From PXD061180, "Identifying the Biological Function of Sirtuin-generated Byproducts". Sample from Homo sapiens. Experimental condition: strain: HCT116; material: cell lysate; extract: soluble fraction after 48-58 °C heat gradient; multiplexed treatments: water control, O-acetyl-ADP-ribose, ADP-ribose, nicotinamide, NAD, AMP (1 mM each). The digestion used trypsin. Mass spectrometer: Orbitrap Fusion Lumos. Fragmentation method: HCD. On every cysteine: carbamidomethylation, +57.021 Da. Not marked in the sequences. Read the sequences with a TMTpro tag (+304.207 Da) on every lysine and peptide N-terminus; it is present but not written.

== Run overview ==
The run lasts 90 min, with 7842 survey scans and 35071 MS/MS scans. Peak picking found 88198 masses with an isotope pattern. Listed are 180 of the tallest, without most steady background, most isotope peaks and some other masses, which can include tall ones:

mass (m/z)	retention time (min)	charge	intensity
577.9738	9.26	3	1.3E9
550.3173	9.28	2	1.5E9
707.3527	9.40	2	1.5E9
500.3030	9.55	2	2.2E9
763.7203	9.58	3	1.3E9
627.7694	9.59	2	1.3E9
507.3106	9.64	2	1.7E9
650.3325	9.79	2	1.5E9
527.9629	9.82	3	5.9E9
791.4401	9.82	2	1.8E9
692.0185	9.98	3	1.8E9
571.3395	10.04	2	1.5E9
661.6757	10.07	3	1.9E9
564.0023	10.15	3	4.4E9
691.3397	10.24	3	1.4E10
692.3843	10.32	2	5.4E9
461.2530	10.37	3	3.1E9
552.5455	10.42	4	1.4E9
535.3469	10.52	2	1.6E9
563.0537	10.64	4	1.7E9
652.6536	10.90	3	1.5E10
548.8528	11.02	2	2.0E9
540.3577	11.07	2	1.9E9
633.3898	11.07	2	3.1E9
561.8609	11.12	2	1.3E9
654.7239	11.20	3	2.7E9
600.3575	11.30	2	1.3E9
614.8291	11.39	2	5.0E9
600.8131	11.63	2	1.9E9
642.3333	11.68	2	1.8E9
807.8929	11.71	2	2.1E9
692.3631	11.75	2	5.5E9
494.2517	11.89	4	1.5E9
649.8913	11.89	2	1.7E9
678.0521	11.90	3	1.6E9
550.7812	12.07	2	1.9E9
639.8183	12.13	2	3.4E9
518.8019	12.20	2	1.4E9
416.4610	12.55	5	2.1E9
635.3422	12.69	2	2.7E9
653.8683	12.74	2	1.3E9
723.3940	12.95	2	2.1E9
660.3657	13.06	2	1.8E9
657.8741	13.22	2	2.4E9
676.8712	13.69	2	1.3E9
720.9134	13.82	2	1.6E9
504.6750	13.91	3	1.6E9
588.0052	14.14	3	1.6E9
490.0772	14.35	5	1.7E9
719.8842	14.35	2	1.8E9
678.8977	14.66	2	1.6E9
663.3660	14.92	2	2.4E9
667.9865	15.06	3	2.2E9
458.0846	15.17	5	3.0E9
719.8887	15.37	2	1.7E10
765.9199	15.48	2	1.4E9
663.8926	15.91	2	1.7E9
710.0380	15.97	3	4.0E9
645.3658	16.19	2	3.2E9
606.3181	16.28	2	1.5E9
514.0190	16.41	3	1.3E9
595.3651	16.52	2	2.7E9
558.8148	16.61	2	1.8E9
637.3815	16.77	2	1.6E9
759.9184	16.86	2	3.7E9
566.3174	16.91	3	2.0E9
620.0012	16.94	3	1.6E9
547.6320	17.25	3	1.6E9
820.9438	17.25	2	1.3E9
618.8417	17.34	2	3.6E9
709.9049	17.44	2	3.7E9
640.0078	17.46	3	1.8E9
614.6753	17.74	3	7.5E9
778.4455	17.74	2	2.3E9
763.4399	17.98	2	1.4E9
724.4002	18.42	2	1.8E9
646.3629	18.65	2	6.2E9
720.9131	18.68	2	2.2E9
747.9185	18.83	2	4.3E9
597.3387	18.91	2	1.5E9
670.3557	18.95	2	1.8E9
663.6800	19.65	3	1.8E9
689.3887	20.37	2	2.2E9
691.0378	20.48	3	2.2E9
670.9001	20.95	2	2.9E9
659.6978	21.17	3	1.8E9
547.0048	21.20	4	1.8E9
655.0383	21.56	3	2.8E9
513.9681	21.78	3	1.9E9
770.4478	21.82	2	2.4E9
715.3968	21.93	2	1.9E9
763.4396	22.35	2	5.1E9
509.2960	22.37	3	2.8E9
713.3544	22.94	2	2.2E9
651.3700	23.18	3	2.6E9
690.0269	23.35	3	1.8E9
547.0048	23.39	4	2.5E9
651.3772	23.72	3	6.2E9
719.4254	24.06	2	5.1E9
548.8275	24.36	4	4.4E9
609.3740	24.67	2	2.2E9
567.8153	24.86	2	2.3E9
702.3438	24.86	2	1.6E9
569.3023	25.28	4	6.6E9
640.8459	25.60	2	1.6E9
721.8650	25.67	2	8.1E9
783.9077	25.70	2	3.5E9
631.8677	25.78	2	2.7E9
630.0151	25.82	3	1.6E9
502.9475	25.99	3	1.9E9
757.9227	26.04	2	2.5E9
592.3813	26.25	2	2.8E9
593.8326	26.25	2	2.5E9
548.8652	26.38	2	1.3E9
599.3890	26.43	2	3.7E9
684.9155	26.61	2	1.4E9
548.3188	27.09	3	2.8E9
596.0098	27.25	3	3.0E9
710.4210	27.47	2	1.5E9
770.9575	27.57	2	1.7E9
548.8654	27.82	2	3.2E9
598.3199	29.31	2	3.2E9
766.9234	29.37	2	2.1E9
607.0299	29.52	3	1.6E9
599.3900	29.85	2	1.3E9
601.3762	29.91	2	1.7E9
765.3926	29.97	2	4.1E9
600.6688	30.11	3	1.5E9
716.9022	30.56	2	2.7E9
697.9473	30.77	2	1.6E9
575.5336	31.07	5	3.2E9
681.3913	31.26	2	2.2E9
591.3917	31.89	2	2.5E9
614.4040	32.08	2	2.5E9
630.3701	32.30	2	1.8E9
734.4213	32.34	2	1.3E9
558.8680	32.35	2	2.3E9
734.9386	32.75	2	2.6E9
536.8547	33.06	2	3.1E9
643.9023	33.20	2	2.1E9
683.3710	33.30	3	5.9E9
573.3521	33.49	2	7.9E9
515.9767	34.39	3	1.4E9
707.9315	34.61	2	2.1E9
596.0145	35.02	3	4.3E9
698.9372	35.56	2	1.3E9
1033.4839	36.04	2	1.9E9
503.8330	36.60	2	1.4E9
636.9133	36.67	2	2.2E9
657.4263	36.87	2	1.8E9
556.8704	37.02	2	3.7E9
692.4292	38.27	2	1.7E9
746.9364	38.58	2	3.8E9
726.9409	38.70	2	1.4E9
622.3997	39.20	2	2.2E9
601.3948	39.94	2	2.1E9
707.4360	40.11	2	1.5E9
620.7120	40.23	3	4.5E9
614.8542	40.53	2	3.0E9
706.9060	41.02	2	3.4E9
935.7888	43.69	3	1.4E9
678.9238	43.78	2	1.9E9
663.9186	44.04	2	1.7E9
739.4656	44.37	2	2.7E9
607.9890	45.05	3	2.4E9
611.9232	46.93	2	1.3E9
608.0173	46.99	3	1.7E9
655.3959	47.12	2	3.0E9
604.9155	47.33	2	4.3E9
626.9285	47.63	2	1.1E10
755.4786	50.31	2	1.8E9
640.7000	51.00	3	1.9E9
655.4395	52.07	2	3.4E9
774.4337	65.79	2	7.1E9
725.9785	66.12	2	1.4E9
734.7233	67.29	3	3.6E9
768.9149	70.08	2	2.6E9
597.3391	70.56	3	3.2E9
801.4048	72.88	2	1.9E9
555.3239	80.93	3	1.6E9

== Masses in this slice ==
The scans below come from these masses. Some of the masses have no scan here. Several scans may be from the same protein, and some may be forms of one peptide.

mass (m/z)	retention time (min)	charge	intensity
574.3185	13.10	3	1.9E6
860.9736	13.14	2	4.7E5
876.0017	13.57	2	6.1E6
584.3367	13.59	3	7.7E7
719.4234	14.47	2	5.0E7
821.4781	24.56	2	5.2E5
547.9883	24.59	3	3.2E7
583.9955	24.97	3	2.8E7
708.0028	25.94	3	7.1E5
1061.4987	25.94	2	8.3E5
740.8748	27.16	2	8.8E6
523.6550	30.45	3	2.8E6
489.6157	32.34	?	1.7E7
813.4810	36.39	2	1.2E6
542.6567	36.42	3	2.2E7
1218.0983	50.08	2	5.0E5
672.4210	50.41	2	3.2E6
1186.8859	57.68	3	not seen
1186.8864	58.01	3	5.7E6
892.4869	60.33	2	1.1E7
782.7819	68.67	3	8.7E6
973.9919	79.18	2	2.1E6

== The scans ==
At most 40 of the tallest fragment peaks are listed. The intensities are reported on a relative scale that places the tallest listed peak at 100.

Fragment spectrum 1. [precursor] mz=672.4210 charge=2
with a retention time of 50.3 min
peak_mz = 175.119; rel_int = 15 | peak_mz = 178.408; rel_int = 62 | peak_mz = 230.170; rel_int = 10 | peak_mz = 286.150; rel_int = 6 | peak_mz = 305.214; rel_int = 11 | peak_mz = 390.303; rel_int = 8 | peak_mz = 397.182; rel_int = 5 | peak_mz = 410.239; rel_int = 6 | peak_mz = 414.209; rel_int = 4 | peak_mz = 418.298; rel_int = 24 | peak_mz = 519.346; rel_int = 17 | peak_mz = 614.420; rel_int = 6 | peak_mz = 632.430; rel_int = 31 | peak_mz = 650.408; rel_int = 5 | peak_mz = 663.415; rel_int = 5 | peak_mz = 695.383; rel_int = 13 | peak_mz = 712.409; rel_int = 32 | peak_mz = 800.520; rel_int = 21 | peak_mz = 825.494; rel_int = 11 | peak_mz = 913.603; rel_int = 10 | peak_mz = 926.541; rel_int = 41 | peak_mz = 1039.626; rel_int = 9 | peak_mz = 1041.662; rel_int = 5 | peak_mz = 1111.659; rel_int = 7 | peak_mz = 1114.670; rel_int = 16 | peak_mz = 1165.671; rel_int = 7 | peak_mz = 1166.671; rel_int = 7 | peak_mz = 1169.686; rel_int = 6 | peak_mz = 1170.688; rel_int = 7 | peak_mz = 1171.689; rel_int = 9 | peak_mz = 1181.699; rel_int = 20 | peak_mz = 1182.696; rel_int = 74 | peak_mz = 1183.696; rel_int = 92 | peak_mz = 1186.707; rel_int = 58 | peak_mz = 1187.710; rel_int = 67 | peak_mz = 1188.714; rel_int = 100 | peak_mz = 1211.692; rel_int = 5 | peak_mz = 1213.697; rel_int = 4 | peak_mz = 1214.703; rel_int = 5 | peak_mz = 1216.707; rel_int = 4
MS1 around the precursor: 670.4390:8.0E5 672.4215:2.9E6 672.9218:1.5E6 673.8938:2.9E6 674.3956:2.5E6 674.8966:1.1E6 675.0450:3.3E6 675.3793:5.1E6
Annotated peaks: y1 at 175.119, y6 at 712.409, y7 at 825.494, y8 at 926.541, b1 at 418.298, b2 at 519.346, b3 at 632.430, b5 at 800.520, b6 at 913.603, b7 at 1041.662, y2-NH3 at 286.150, y3-NH3 at 414.209, y6-NH3 at 695.383, b3-H2O at 614.420, a1 at 390.303, parent-H2O 2+ at 663.415, PALQ internal at 410.239, tag ion at 305.214
Interpretation: LTLPALQQR
Reliability: secure
From: Histone deacetylase 4 (HDAC4, P56524)

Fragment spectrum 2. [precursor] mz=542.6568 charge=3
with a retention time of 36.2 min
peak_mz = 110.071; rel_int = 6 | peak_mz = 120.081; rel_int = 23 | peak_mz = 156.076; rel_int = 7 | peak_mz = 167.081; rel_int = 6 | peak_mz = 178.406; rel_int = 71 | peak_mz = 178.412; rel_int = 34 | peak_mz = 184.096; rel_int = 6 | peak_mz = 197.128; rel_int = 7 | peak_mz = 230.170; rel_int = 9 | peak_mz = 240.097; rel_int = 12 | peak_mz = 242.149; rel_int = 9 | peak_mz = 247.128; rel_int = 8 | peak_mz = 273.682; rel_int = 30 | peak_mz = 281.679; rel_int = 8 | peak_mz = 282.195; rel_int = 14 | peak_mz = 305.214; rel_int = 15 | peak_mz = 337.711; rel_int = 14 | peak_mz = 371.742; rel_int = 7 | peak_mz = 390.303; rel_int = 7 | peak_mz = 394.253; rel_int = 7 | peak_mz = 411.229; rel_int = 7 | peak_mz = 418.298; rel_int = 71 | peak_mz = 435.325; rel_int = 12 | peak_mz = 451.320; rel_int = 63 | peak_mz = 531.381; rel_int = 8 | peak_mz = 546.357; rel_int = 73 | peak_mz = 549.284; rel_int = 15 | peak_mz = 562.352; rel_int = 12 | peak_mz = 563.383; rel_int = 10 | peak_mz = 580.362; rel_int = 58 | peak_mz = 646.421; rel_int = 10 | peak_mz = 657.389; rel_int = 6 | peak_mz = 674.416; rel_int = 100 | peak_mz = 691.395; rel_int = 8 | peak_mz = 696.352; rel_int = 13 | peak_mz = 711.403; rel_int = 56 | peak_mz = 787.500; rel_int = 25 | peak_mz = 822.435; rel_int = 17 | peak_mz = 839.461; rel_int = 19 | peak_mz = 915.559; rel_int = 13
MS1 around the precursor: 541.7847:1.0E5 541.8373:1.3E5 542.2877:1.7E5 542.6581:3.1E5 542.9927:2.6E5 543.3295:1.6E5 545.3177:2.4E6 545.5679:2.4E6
Annotated peaks: y1 at 451.320, y2 at 580.362, y3 at 711.403, y4 at 839.461, b1 at 418.298, b2 at 546.357, b3 at 674.416, b4 at 787.500, b5 at 915.559, y2-H2O at 562.352, y2-H2O 2+ at 281.679, y4-NH3 at 822.435, y4-H2O 2+ at 411.229, b3-NH3 at 657.389, a1 at 390.303, a3 at 646.421, QL internal at 242.149, tag ion at 305.214
Interpretation: LQQLQMEK
Reliability: secure
From: Transcriptional coactivator YAP1 (YAP1, P46937)

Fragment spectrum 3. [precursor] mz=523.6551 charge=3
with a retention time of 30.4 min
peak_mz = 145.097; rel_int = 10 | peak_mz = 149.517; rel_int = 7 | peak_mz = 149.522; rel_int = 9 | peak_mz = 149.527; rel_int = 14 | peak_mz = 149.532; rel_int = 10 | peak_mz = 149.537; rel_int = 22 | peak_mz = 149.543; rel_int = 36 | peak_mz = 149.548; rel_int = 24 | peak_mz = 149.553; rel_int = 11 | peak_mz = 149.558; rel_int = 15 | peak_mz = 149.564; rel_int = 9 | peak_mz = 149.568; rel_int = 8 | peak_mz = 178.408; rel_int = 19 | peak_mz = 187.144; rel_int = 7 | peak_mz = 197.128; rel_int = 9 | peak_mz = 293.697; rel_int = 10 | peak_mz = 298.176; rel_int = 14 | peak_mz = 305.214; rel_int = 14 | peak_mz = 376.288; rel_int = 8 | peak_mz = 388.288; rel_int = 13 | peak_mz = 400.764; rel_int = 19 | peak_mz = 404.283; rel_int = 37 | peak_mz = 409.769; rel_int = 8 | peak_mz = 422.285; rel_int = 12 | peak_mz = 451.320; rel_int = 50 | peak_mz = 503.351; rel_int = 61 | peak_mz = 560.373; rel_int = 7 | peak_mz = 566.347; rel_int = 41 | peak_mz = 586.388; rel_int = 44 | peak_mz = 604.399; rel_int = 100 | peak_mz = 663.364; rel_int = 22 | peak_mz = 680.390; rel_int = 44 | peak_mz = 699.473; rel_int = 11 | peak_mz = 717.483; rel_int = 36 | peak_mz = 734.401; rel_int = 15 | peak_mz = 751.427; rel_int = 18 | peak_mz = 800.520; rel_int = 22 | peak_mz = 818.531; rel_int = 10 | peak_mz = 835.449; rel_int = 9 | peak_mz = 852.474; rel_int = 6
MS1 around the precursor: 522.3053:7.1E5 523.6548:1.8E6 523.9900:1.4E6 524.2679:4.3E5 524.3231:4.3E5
Annotated peaks: y1 at 451.320, y2 at 566.347, y3 at 680.390, y4 at 751.427, y5 at 852.474, b1 at 404.283, b2 at 503.351, b3 at 604.399, b4 at 717.483, b5 at 818.531, y3-NH3 at 663.364, y4-NH3 at 734.401, y5-NH3 at 835.449, b3-H2O at 586.388, b4-H2O at 699.473, b5-H2O at 800.520, a1 at 376.288, tag ion at 305.214
Interpretation: VVTLTANDK
Reliability: secure
From: Transmembrane 7 superfamily member 3 (TM7SF3, Q9NS93)

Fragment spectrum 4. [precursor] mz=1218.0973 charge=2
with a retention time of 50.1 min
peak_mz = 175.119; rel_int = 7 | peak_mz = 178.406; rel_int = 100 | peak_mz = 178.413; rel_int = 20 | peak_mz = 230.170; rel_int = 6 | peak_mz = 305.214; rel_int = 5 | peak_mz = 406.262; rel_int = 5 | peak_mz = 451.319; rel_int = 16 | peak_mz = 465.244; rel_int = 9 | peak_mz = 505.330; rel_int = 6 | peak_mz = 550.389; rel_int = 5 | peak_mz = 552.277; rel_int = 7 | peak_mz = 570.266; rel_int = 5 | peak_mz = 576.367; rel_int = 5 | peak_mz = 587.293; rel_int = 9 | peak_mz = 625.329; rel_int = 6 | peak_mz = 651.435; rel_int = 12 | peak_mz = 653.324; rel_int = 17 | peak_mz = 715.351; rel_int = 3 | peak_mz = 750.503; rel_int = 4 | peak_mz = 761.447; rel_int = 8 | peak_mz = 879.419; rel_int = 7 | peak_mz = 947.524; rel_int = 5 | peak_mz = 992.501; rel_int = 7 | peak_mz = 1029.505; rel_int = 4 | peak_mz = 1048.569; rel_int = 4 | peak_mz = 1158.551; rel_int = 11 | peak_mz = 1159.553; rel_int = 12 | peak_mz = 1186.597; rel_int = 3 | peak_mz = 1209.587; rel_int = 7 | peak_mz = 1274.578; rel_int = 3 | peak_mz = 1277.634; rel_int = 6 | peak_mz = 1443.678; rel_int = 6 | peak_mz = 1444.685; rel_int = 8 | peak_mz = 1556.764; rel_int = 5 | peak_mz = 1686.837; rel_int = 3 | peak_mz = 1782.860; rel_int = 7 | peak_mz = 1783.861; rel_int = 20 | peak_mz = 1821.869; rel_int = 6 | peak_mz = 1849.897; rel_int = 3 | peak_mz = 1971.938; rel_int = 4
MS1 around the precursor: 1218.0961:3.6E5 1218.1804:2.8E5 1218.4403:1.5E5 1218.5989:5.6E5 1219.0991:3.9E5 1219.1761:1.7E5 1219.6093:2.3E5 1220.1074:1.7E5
Annotated peaks: y1 at 175.119, y4 at 587.293, y5 at 715.351, y8 at 1029.505, y9 at 1158.551, y12 at 1443.678, y13 at 1556.764, y15 at 1782.860, b1 at 465.244, b2 at 552.277, b3 at 653.324, b5 at 879.419, b6 at 992.501, b9 at 1277.634, y4-NH3 at 570.266, a3 at 625.329, parent-NH3 2+ at 1209.587, tag ion at 305.214, y9 M+1 at 1159.553, y12 M+1 at 1444.685
Interpretation: CSTPELGLDEQSVQPWER
Reliability: secure
From: KAT8 regulatory NSL complex subunit 1 (KANSL1, Q7Z3B3)

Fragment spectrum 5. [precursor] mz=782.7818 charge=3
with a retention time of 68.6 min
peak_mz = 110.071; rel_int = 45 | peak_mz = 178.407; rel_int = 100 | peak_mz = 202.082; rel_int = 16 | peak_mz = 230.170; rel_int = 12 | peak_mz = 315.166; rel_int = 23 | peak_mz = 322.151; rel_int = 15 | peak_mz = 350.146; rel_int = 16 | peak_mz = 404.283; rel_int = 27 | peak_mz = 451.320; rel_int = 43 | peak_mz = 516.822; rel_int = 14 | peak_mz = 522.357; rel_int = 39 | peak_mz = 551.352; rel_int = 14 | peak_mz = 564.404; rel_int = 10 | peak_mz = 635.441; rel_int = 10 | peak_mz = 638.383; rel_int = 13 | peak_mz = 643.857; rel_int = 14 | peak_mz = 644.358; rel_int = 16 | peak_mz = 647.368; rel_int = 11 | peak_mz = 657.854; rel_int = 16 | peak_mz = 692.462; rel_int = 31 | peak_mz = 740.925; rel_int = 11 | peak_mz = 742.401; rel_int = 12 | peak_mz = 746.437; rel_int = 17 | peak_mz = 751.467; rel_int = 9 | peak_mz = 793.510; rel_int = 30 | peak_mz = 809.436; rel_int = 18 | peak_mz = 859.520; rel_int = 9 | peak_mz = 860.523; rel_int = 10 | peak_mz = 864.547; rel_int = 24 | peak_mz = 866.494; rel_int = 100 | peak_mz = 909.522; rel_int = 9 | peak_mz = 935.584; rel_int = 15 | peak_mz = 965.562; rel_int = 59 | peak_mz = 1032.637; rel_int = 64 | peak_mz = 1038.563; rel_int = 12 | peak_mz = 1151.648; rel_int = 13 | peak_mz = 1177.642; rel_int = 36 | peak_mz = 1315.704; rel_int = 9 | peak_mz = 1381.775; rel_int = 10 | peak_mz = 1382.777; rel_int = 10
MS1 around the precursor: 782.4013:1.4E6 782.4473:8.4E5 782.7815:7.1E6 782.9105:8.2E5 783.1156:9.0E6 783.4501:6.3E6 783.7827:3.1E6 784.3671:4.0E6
Annotated peaks: y1 at 451.320, y2 at 522.357, y3 at 635.441, y4 at 692.462, y5 at 793.510, y6 at 864.547, y7 at 935.584, y8 at 1032.637, y8 2+ at 516.822, y11 at 1381.775, y12 2+ at 740.925, b1 at 404.283, b2 at 551.352, b3 at 638.383, b4 at 751.467, b5 at 866.494, b6 at 965.562, b8 at 1177.642, b9 2+ at 657.854, PDH internal at 350.146, immonium H at 110.071, y11 M+1 at 1382.777
Interpretation: VFSLDVPDHPAATGLAK
Reliability: secure
From: Protein phosphatase 1 regulatory subunit 29 (ELFN2, Q5R3F8)

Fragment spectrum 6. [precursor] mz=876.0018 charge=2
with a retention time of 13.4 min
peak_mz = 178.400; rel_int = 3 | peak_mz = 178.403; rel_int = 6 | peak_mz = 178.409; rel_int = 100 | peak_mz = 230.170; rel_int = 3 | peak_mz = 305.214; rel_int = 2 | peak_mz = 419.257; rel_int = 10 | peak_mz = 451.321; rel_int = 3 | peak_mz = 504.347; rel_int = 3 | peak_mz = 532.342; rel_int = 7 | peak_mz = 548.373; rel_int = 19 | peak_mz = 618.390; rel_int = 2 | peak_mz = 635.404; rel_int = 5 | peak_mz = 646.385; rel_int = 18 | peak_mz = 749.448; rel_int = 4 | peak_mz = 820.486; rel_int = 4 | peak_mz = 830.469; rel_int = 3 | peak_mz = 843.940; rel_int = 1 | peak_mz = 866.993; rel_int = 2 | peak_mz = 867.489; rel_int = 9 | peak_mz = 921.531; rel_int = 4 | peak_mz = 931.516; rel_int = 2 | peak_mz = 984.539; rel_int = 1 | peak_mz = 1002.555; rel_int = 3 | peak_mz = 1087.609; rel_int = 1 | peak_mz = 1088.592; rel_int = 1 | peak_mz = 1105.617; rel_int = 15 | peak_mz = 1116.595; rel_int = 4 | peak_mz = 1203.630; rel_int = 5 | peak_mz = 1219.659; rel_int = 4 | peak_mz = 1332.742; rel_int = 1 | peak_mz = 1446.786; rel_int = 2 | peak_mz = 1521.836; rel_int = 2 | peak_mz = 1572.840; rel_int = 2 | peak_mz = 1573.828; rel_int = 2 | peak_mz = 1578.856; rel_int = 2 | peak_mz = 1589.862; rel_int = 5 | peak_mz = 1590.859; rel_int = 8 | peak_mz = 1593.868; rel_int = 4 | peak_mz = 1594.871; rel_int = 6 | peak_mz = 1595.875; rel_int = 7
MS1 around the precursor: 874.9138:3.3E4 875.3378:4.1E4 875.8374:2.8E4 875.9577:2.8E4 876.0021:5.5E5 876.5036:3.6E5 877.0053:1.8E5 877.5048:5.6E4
Annotated peaks: y1 at 451.321, y2 at 548.373, y3 at 635.404, y4 at 749.448, y5 at 820.486, y6 at 921.531, y8 at 1105.617, y9 at 1219.659, y10 at 1332.742, b1 at 419.257, b2 at 532.342, b3 at 646.385, b5 at 830.469, b6 at 931.516, b7 at 1002.555, b8 at 1116.595, b9 at 1203.630, y8-H2O at 1087.609, y8-NH3 at 1088.592, b7-H2O at 984.539, a2 at 504.347, a3 at 618.390, parent-H2O 2+ at 866.993, parent-NH3 2+ at 867.489, tag ion at 305.214
Interpretation: NINPSTANSPK
Reliability: secure
From: Transcriptional coactivator YAP1 (YAP1, P46937)

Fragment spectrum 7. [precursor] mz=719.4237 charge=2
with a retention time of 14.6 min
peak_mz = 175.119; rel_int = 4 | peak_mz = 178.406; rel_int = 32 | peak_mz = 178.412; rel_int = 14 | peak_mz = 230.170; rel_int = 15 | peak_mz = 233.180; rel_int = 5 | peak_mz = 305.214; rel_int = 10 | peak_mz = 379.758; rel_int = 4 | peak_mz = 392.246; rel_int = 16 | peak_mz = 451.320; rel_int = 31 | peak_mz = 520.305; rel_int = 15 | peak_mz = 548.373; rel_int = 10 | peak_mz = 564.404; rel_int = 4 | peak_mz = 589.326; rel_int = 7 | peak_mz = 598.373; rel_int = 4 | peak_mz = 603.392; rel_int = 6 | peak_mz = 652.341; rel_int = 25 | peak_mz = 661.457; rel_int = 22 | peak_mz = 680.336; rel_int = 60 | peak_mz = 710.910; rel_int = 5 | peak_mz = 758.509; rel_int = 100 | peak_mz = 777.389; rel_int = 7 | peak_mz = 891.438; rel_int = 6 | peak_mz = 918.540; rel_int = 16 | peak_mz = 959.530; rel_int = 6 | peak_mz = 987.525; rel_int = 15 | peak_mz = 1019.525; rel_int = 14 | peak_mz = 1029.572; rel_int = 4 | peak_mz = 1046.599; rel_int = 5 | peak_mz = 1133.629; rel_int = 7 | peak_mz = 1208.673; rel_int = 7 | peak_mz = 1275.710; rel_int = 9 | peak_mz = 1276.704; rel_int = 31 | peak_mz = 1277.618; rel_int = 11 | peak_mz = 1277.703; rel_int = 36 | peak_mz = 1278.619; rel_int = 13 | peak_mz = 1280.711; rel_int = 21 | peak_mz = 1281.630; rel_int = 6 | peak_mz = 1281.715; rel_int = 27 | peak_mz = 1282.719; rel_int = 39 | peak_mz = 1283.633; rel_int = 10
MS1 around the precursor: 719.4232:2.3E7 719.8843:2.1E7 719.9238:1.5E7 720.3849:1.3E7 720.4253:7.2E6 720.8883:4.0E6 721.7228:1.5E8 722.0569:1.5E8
Annotated peaks: y1 at 451.320, y2 at 564.404, y3 at 661.457, y4 at 758.509, y4 2+ at 379.758, y5 at 918.540, y6 at 1046.599, b1 at 392.246, b2 at 520.305, b3 at 680.336, b4 at 777.389, b6 at 987.525, y6-NH3 at 1029.572, a3 at 652.341, a6 at 959.530, parent-NH3 2+ at 710.910, tag ion at 305.214
Interpretation: SQCPPIK
Reliability: secure
From: Ubiquitin-like modifier-activating enzyme 6 (UBA6, A0AVT1)

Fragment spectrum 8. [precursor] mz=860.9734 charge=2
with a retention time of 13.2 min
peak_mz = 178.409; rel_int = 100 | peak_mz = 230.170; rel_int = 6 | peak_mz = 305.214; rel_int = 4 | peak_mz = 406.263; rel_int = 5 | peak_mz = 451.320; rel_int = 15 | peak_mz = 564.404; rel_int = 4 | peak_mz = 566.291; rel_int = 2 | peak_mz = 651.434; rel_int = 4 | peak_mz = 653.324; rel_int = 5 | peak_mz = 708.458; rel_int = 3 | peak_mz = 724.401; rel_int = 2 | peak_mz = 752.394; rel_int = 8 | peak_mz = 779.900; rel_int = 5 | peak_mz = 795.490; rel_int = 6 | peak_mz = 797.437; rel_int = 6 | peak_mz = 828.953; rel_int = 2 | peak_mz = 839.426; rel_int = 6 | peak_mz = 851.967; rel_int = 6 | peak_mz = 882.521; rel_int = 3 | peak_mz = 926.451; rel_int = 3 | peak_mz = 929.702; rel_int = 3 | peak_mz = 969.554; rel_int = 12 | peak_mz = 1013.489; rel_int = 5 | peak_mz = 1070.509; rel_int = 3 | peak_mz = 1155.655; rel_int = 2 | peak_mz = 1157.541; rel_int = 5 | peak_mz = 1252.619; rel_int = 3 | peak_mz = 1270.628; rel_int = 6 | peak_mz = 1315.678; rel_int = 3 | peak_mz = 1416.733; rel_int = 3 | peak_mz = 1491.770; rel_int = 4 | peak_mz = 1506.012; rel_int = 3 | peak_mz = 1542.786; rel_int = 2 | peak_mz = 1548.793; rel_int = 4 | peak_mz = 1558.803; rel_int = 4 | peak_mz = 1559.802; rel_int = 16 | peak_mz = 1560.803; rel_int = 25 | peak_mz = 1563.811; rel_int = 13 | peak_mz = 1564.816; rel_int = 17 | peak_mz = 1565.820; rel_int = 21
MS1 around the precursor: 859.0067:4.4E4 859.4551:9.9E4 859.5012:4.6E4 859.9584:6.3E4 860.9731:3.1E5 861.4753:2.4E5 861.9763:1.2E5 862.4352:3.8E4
Annotated peaks: y1 at 451.320, y2 at 564.404, y3 at 651.434, y4 at 708.458, y5 at 795.490, y6 at 882.521, y7 at 969.554, y9 at 1155.655, y10 at 1315.678, b1 at 406.263, b2 at 566.291, b3 at 653.324, b4 at 752.394, b5 at 839.426, b6 at 926.451, b7 at 1013.489, b8 at 1070.509, b9 at 1157.541, b10 at 1270.628, b10-H2O at 1252.619, a4 at 724.401, parent-H2O 2+ at 851.967, tag ion at 305.214
Interpretation: TCSVSSSGSIK
Reliability: secure
From: Protein phosphatase 1 regulatory subunit 29 (ELFN2, Q5R3F8)

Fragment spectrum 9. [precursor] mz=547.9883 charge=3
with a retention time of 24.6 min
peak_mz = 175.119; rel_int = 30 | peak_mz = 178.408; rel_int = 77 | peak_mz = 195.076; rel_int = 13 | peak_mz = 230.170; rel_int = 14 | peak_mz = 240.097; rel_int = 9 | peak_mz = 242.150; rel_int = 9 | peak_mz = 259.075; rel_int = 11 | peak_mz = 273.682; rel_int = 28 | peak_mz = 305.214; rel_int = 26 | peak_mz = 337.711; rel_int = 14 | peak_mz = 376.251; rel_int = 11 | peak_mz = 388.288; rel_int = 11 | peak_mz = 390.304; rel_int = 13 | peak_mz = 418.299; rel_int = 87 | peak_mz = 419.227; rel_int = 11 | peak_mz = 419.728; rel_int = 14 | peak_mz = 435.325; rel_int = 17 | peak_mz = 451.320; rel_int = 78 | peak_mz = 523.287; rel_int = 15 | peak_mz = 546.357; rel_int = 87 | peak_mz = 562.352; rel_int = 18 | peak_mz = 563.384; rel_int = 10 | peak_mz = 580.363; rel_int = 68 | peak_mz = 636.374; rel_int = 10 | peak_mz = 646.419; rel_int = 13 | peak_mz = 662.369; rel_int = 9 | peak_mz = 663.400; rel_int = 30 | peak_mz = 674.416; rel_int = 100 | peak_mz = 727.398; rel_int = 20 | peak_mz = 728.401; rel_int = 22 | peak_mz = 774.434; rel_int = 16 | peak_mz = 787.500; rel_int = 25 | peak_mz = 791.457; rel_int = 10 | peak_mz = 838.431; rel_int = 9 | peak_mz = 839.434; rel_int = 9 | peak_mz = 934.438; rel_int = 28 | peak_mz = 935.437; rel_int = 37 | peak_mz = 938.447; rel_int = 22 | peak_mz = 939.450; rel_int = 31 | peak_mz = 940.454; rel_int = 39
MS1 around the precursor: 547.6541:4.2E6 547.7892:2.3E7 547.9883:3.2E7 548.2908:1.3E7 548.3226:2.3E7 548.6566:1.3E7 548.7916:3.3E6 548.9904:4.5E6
Compared with scan 2, the neutral mass is about 15.99 Da heavier. Recurring here: scan 2's b1, b2, b3, b4, y1 and y2. Moved by the same mass: scan 2's y3 to 727.398.
Annotated peaks: y1 at 451.320, y2 at 580.363, y3 at 727.398, b1 at 418.299, b2 at 546.357, b3 at 674.416, b4 at 787.500, y2-H2O at 562.352, y3-CH4SO at 663.400, y4-CH4SO at 791.457, y4-NH3 at 838.431, y4-H2O 2+ at 419.227, a1 at 390.304, a3 at 646.419, QL internal at 242.150, tag ion at 305.214, y4-NH3 M+1 at 839.434
Interpretation: LQQLQM(+15.99)EK
Reliability: secure
From: Transcriptional coactivator YAP1 (YAP1, P46937)

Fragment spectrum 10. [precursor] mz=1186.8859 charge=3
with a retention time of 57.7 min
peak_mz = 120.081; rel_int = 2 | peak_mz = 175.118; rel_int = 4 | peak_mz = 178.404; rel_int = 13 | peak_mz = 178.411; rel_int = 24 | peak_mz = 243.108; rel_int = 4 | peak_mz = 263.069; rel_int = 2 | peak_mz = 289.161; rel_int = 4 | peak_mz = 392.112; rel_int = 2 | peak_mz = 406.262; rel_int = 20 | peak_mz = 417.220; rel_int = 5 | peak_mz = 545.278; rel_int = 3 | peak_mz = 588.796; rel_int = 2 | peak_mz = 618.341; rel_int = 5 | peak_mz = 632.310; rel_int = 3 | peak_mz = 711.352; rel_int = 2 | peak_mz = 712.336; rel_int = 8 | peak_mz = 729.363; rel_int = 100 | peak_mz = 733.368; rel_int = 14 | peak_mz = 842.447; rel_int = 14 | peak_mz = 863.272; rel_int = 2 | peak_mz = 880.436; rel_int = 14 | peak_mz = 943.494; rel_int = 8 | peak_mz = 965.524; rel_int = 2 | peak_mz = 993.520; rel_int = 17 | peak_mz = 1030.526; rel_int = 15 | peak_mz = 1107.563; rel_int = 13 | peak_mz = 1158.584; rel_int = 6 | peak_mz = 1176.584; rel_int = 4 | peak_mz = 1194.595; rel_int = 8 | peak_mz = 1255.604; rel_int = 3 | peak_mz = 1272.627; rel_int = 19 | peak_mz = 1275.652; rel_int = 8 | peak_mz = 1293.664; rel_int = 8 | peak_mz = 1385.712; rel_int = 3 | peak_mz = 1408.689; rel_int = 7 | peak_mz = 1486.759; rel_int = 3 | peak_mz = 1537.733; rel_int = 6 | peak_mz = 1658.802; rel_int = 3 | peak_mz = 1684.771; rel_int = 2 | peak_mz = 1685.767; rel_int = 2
Annotated peaks: y1 at 175.118, y2 at 289.161, y3 at 417.220, y4 at 545.278, y5 at 632.310, y6 at 729.363, y7 at 842.447, y8 at 943.494, y9 at 1030.526, y10 at 1158.584, y11 at 1272.627, y12 at 1385.712, y13 at 1486.759, y15 at 1658.802, b1 at 406.262, b3 at 618.341, b4 at 733.368, b5 at 880.436, b6 at 993.520, b7 at 1107.563, b8 at 1194.595, b9 at 1293.664, b10 at 1408.689, b11 at 1537.733, b12 at 1684.771, y6-H2O at 711.352, y6-NH3 at 712.336, y11-NH3 at 1255.604, b8-H2O at 1176.584, b9-H2O at 1275.652, a6 at 965.524, NQ internal at 243.108, M(+15.99)D internal at 263.069, DEM(+15.99) internal at 392.112, immonium F at 120.081, b12 M+1 at 1685.767
Interpretation: TPDDFLNSVDEM(+15.99)DTGDTINQSTLPSQQNR
Reliability: secure
From: Transcriptional coactivator YAP1 (YAP1, P46937)

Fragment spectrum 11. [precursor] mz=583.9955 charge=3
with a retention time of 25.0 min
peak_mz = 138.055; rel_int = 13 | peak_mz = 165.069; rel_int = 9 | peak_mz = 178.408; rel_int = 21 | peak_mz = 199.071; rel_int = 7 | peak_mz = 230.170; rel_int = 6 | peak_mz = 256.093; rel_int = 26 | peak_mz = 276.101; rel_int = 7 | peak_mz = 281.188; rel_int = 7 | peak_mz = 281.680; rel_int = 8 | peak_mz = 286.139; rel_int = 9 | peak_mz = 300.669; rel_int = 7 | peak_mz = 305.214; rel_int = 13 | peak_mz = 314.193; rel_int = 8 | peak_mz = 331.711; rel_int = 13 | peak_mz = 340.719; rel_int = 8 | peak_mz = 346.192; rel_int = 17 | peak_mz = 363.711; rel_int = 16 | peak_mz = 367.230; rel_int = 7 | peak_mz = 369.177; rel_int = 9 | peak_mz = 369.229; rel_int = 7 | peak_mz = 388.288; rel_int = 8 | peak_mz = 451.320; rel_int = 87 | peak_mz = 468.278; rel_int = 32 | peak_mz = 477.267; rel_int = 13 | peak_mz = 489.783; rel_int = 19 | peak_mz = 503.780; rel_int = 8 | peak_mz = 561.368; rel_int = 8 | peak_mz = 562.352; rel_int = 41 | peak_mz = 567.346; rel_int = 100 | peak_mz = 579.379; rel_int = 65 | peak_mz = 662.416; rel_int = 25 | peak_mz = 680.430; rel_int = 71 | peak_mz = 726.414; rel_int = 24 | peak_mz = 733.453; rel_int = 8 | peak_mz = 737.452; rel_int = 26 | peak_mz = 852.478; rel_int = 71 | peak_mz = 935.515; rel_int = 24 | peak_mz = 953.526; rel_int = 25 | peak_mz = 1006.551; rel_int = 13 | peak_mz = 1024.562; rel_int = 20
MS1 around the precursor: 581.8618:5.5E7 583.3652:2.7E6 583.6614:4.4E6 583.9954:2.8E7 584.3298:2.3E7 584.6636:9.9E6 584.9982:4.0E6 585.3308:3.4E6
Annotated peaks: y1 at 451.320, y2 at 579.379, y3 at 726.414, y3 2+ at 363.711, b1 at 468.278, b2 at 567.346, b3 at 680.430, b4 at 737.452, b5 at 852.478, b6 at 953.526, b7 at 1024.562, y2-H2O at 561.368, y2-NH3 at 562.352, y2-NH3 2+ at 281.680, y3-CH4SO 2+ at 331.711, y4-CH4SO at 733.453, b3-H2O at 662.416, b6-H2O at 935.515, b7-H2O at 1006.551, M(+15.99)Q internal at 276.101, LGD internal at 286.139, tag ion at 305.214
Interpretation: YVLGDTAM(+15.99)QK
Reliability: secure
From: Ubiquitin-like modifier-activating enzyme 6 (UBA6, A0AVT1)

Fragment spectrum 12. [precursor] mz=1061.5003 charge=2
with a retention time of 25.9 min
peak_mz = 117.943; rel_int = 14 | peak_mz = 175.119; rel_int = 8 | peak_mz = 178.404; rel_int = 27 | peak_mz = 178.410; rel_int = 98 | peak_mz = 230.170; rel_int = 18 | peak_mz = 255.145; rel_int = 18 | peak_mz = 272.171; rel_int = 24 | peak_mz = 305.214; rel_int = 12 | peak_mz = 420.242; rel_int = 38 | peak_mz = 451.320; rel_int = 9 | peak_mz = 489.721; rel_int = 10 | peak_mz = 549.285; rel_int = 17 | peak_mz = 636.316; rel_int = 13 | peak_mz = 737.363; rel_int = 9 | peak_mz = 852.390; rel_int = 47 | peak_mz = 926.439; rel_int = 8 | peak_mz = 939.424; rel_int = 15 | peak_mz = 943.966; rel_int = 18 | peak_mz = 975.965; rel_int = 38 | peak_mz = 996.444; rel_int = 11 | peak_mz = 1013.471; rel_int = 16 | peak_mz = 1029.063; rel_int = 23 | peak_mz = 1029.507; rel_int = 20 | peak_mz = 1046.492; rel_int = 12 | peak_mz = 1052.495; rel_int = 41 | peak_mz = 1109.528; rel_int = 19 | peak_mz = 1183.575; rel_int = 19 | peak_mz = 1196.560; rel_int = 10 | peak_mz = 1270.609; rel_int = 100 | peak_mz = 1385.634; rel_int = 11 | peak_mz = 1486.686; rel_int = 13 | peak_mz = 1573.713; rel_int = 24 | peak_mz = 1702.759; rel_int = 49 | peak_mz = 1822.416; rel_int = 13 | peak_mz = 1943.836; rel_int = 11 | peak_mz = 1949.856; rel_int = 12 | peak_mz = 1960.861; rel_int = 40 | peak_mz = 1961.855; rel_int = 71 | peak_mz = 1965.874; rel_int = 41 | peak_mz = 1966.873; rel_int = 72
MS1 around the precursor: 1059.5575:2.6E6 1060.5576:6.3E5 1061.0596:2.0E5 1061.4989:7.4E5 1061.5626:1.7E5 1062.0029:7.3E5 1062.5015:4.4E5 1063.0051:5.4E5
Annotated peaks: y1 at 175.119, y2 at 272.171, y8 at 926.439, y9 at 1013.471, y11 at 1183.575, y12 at 1270.609, y13 at 1385.634, y14 at 1486.686, y15 at 1573.713, y16 at 1702.759, b1 at 420.242, b2 at 549.285, b3 at 636.316, b4 at 737.363, b5 at 852.390, b6 at 939.424, b7 at 996.444, b8 at 1109.528, b9 at 1196.560, y2-NH3 at 255.145, parent-H2O 2+ at 1052.495, tag ion at 305.214
Interpretation: DESTDSGLSMSSYSVPR
Reliability: secure
From: Transcriptional coactivator YAP1 (YAP1, P46937)

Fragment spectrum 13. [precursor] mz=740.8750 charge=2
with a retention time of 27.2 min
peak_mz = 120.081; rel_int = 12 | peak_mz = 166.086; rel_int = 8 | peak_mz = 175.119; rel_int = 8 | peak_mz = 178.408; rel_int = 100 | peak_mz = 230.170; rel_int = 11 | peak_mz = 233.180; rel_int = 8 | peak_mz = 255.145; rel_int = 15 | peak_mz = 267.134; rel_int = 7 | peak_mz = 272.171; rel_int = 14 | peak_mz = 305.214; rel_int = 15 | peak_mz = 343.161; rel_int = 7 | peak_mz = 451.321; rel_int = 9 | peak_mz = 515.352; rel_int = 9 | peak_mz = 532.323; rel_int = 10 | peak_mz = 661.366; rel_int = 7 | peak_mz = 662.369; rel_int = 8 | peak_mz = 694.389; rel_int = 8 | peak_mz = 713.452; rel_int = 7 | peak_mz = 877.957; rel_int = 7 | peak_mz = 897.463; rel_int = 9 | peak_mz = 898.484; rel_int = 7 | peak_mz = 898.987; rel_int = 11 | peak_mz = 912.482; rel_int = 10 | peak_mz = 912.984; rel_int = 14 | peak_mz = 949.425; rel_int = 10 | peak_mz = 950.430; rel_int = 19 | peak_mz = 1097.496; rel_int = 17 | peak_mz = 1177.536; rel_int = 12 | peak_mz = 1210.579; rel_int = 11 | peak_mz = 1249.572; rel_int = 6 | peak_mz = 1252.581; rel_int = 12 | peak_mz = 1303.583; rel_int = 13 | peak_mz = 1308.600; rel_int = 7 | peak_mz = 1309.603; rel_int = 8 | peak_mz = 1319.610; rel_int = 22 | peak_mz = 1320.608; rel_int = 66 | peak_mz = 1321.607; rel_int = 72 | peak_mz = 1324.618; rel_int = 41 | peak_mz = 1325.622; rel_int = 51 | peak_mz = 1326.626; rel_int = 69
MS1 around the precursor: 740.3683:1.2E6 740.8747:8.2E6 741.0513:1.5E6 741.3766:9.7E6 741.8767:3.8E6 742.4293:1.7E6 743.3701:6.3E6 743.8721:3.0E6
Annotated peaks: y1 at 175.119, y2 at 272.171, y4 at 532.323, y5 at 661.366, y7 at 950.430, b5 at 949.425, y2-NH3 at 255.145, immonium F at 120.081, tag ion at 305.214
Interpretation: PECEEFLPR
Reliability: probable
From: Ubiquitin-like modifier-activating enzyme 6 (UBA6, A0AVT1)

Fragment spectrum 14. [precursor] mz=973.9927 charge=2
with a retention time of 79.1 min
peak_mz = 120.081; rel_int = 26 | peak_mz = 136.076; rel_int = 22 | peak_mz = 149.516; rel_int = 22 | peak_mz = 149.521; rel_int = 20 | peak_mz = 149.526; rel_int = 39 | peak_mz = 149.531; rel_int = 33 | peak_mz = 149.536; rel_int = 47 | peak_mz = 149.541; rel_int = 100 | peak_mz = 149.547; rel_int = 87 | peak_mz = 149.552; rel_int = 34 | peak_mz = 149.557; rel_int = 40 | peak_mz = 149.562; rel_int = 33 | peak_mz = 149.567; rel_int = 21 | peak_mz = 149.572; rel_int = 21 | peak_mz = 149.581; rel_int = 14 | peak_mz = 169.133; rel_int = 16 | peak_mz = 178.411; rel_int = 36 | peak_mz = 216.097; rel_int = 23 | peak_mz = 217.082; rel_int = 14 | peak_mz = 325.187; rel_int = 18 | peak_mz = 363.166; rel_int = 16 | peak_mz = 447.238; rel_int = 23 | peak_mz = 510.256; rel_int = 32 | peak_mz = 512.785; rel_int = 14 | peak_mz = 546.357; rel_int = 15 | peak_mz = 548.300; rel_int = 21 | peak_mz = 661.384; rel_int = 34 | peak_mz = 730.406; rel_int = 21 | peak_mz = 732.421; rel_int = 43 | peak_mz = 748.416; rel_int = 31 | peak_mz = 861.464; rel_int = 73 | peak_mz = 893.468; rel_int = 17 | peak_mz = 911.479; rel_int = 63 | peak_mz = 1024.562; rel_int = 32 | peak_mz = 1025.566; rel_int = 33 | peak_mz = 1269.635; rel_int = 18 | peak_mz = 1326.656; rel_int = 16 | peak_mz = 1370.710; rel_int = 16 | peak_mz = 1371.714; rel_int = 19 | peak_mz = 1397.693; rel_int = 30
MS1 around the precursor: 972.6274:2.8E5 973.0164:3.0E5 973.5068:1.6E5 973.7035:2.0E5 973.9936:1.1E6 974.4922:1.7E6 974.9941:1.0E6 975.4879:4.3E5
Annotated peaks: b2 at 548.300, b3 at 661.384, b4 at 748.416, b5 at 911.479, b6 at 1024.562, y2-H2O at 216.097, y2-NH3 at 217.082, b4-H2O at 730.406, b5-H2O at 893.468, immonium F at 120.081, immonium Y at 136.076, b6 M+1 at 1025.566
Interpretation: NEISYIEDGAFLGQS
Reliability: favoured
From: Protein phosphatase 1 regulatory subunit 29 (ELFN2, Q5R3F8), if the peptide is right

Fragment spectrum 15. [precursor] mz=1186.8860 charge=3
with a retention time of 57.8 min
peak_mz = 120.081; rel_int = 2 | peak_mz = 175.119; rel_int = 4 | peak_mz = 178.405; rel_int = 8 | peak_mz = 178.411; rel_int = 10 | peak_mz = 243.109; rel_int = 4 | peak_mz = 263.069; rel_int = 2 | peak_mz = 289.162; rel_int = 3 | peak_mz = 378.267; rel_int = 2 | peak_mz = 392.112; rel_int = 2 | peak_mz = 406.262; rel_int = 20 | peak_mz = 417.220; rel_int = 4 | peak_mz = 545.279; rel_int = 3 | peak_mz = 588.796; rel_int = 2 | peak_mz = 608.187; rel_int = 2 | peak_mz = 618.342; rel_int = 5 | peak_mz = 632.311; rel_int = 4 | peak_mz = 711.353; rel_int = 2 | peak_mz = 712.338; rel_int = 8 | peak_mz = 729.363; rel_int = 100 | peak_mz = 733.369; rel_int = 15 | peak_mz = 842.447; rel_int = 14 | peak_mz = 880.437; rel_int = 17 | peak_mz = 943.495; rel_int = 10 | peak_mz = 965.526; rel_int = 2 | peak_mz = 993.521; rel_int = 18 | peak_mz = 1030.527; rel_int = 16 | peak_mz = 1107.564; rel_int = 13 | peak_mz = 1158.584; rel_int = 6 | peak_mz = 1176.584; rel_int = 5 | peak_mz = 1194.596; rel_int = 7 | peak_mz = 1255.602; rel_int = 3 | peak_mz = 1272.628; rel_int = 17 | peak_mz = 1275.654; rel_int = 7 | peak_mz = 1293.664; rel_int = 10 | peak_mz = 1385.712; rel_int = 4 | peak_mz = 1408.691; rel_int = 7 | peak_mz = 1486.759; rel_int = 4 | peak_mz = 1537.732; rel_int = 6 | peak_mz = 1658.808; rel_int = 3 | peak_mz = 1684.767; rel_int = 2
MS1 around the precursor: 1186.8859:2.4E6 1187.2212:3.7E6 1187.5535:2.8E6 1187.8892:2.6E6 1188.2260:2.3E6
The same precursor as scan 10 and at about the same time. Recurring here: that scan's y7, y8, y9, y10, y11, y12, y13 and y15.
Annotated peaks: y1 at 175.119, y2 at 289.162, y3 at 417.220, y4 at 545.279, y5 at 632.311, y6 at 729.363, y7 at 842.447, y8 at 943.495, y9 at 1030.527, y10 at 1158.584, y11 at 1272.628, y12 at 1385.712, y13 at 1486.759, y15 at 1658.808, b1 at 406.262, b3 at 618.342, b4 at 733.369, b5 at 880.437, b6 at 993.521, b7 at 1107.564, b8 at 1194.596, b9 at 1293.664, b10 at 1408.691, b11 at 1537.732, b12 at 1684.767, y6-H2O at 711.353, y6-NH3 at 712.338, y11-NH3 at 1255.602, b8-H2O at 1176.584, b9-H2O at 1275.654, a1 at 378.267, a6 at 965.526, NQ internal at 243.109, M(+15.99)D internal at 263.069, DEM(+15.99) internal at 392.112, immonium F at 120.081
Interpretation: TPDDFLNSVDEM(+15.99)DTGDTINQSTLPSQQNR
Reliability: secure
From: Transcriptional coactivator YAP1 (YAP1, P46937)

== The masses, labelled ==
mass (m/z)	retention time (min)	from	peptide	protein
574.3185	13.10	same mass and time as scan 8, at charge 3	TCSVSSSGSIK	ELFN2
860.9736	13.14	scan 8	TCSVSSSGSIK	ELFN2
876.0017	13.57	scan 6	NINPSTANSPK	YAP1
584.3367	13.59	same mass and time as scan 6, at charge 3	NINPSTANSPK	YAP1
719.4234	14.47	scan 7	SQCPPIK	UBA6
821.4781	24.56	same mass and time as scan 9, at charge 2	LQQLQM(+15.99)EK	YAP1
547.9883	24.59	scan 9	LQQLQM(+15.99)EK	YAP1
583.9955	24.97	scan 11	YVLGDTAM(+15.99)QK	UBA6
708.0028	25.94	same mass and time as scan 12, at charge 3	DESTDSGLSMSSYSVPR	YAP1
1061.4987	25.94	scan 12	DESTDSGLSMSSYSVPR	YAP1
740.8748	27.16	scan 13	PECEEFLPR	UBA6
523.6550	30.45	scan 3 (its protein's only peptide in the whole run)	VVTLTANDK	TM7SF3 (rests on one peptide)
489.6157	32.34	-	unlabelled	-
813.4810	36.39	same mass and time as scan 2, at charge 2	LQQLQMEK	YAP1
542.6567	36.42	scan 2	LQQLQMEK	YAP1
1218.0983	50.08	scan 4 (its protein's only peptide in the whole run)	CSTPELGLDEQSVQPWER	KANSL1 (rests on one peptide)
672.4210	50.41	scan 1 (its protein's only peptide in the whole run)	LTLPALQQR	HDAC4 (rests on one peptide)
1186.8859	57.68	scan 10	TPDDFLNSVDEM(+15.99)DTGDTINQSTLPSQQNR	YAP1
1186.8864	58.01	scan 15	TPDDFLNSVDEM(+15.99)DTGDTINQSTLPSQQNR	YAP1
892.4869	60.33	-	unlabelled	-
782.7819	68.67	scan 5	VFSLDVPDHPAATGLAK	ELFN2
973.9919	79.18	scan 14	NEISYIEDGAFLGQS (uncertain)	ELFN2, if the peptide is right

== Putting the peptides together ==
- Scans 2, 6, 9, 10, 12 and 15: 4 peptides of Transcriptional coactivator YAP1 (YAP1, P46937). These scans cover residues 308-315, 332-342 and 395-440 of its 504 residues.
- Scans 5 and 8: 2 peptides of Protein phosphatase 1 regulatory subunit 29 (ELFN2, Q5R3F8). These scans cover residues 628-638 and 642-658 of its 820 residues. Scan 14 may belong here too.
- Scans 7, 11 and 13: 3 peptides of Ubiquitin-like modifier-activating enzyme 6 (UBA6, A0AVT1). These scans cover residues 49-58, 176-182 and 431-439 of its 1052 residues.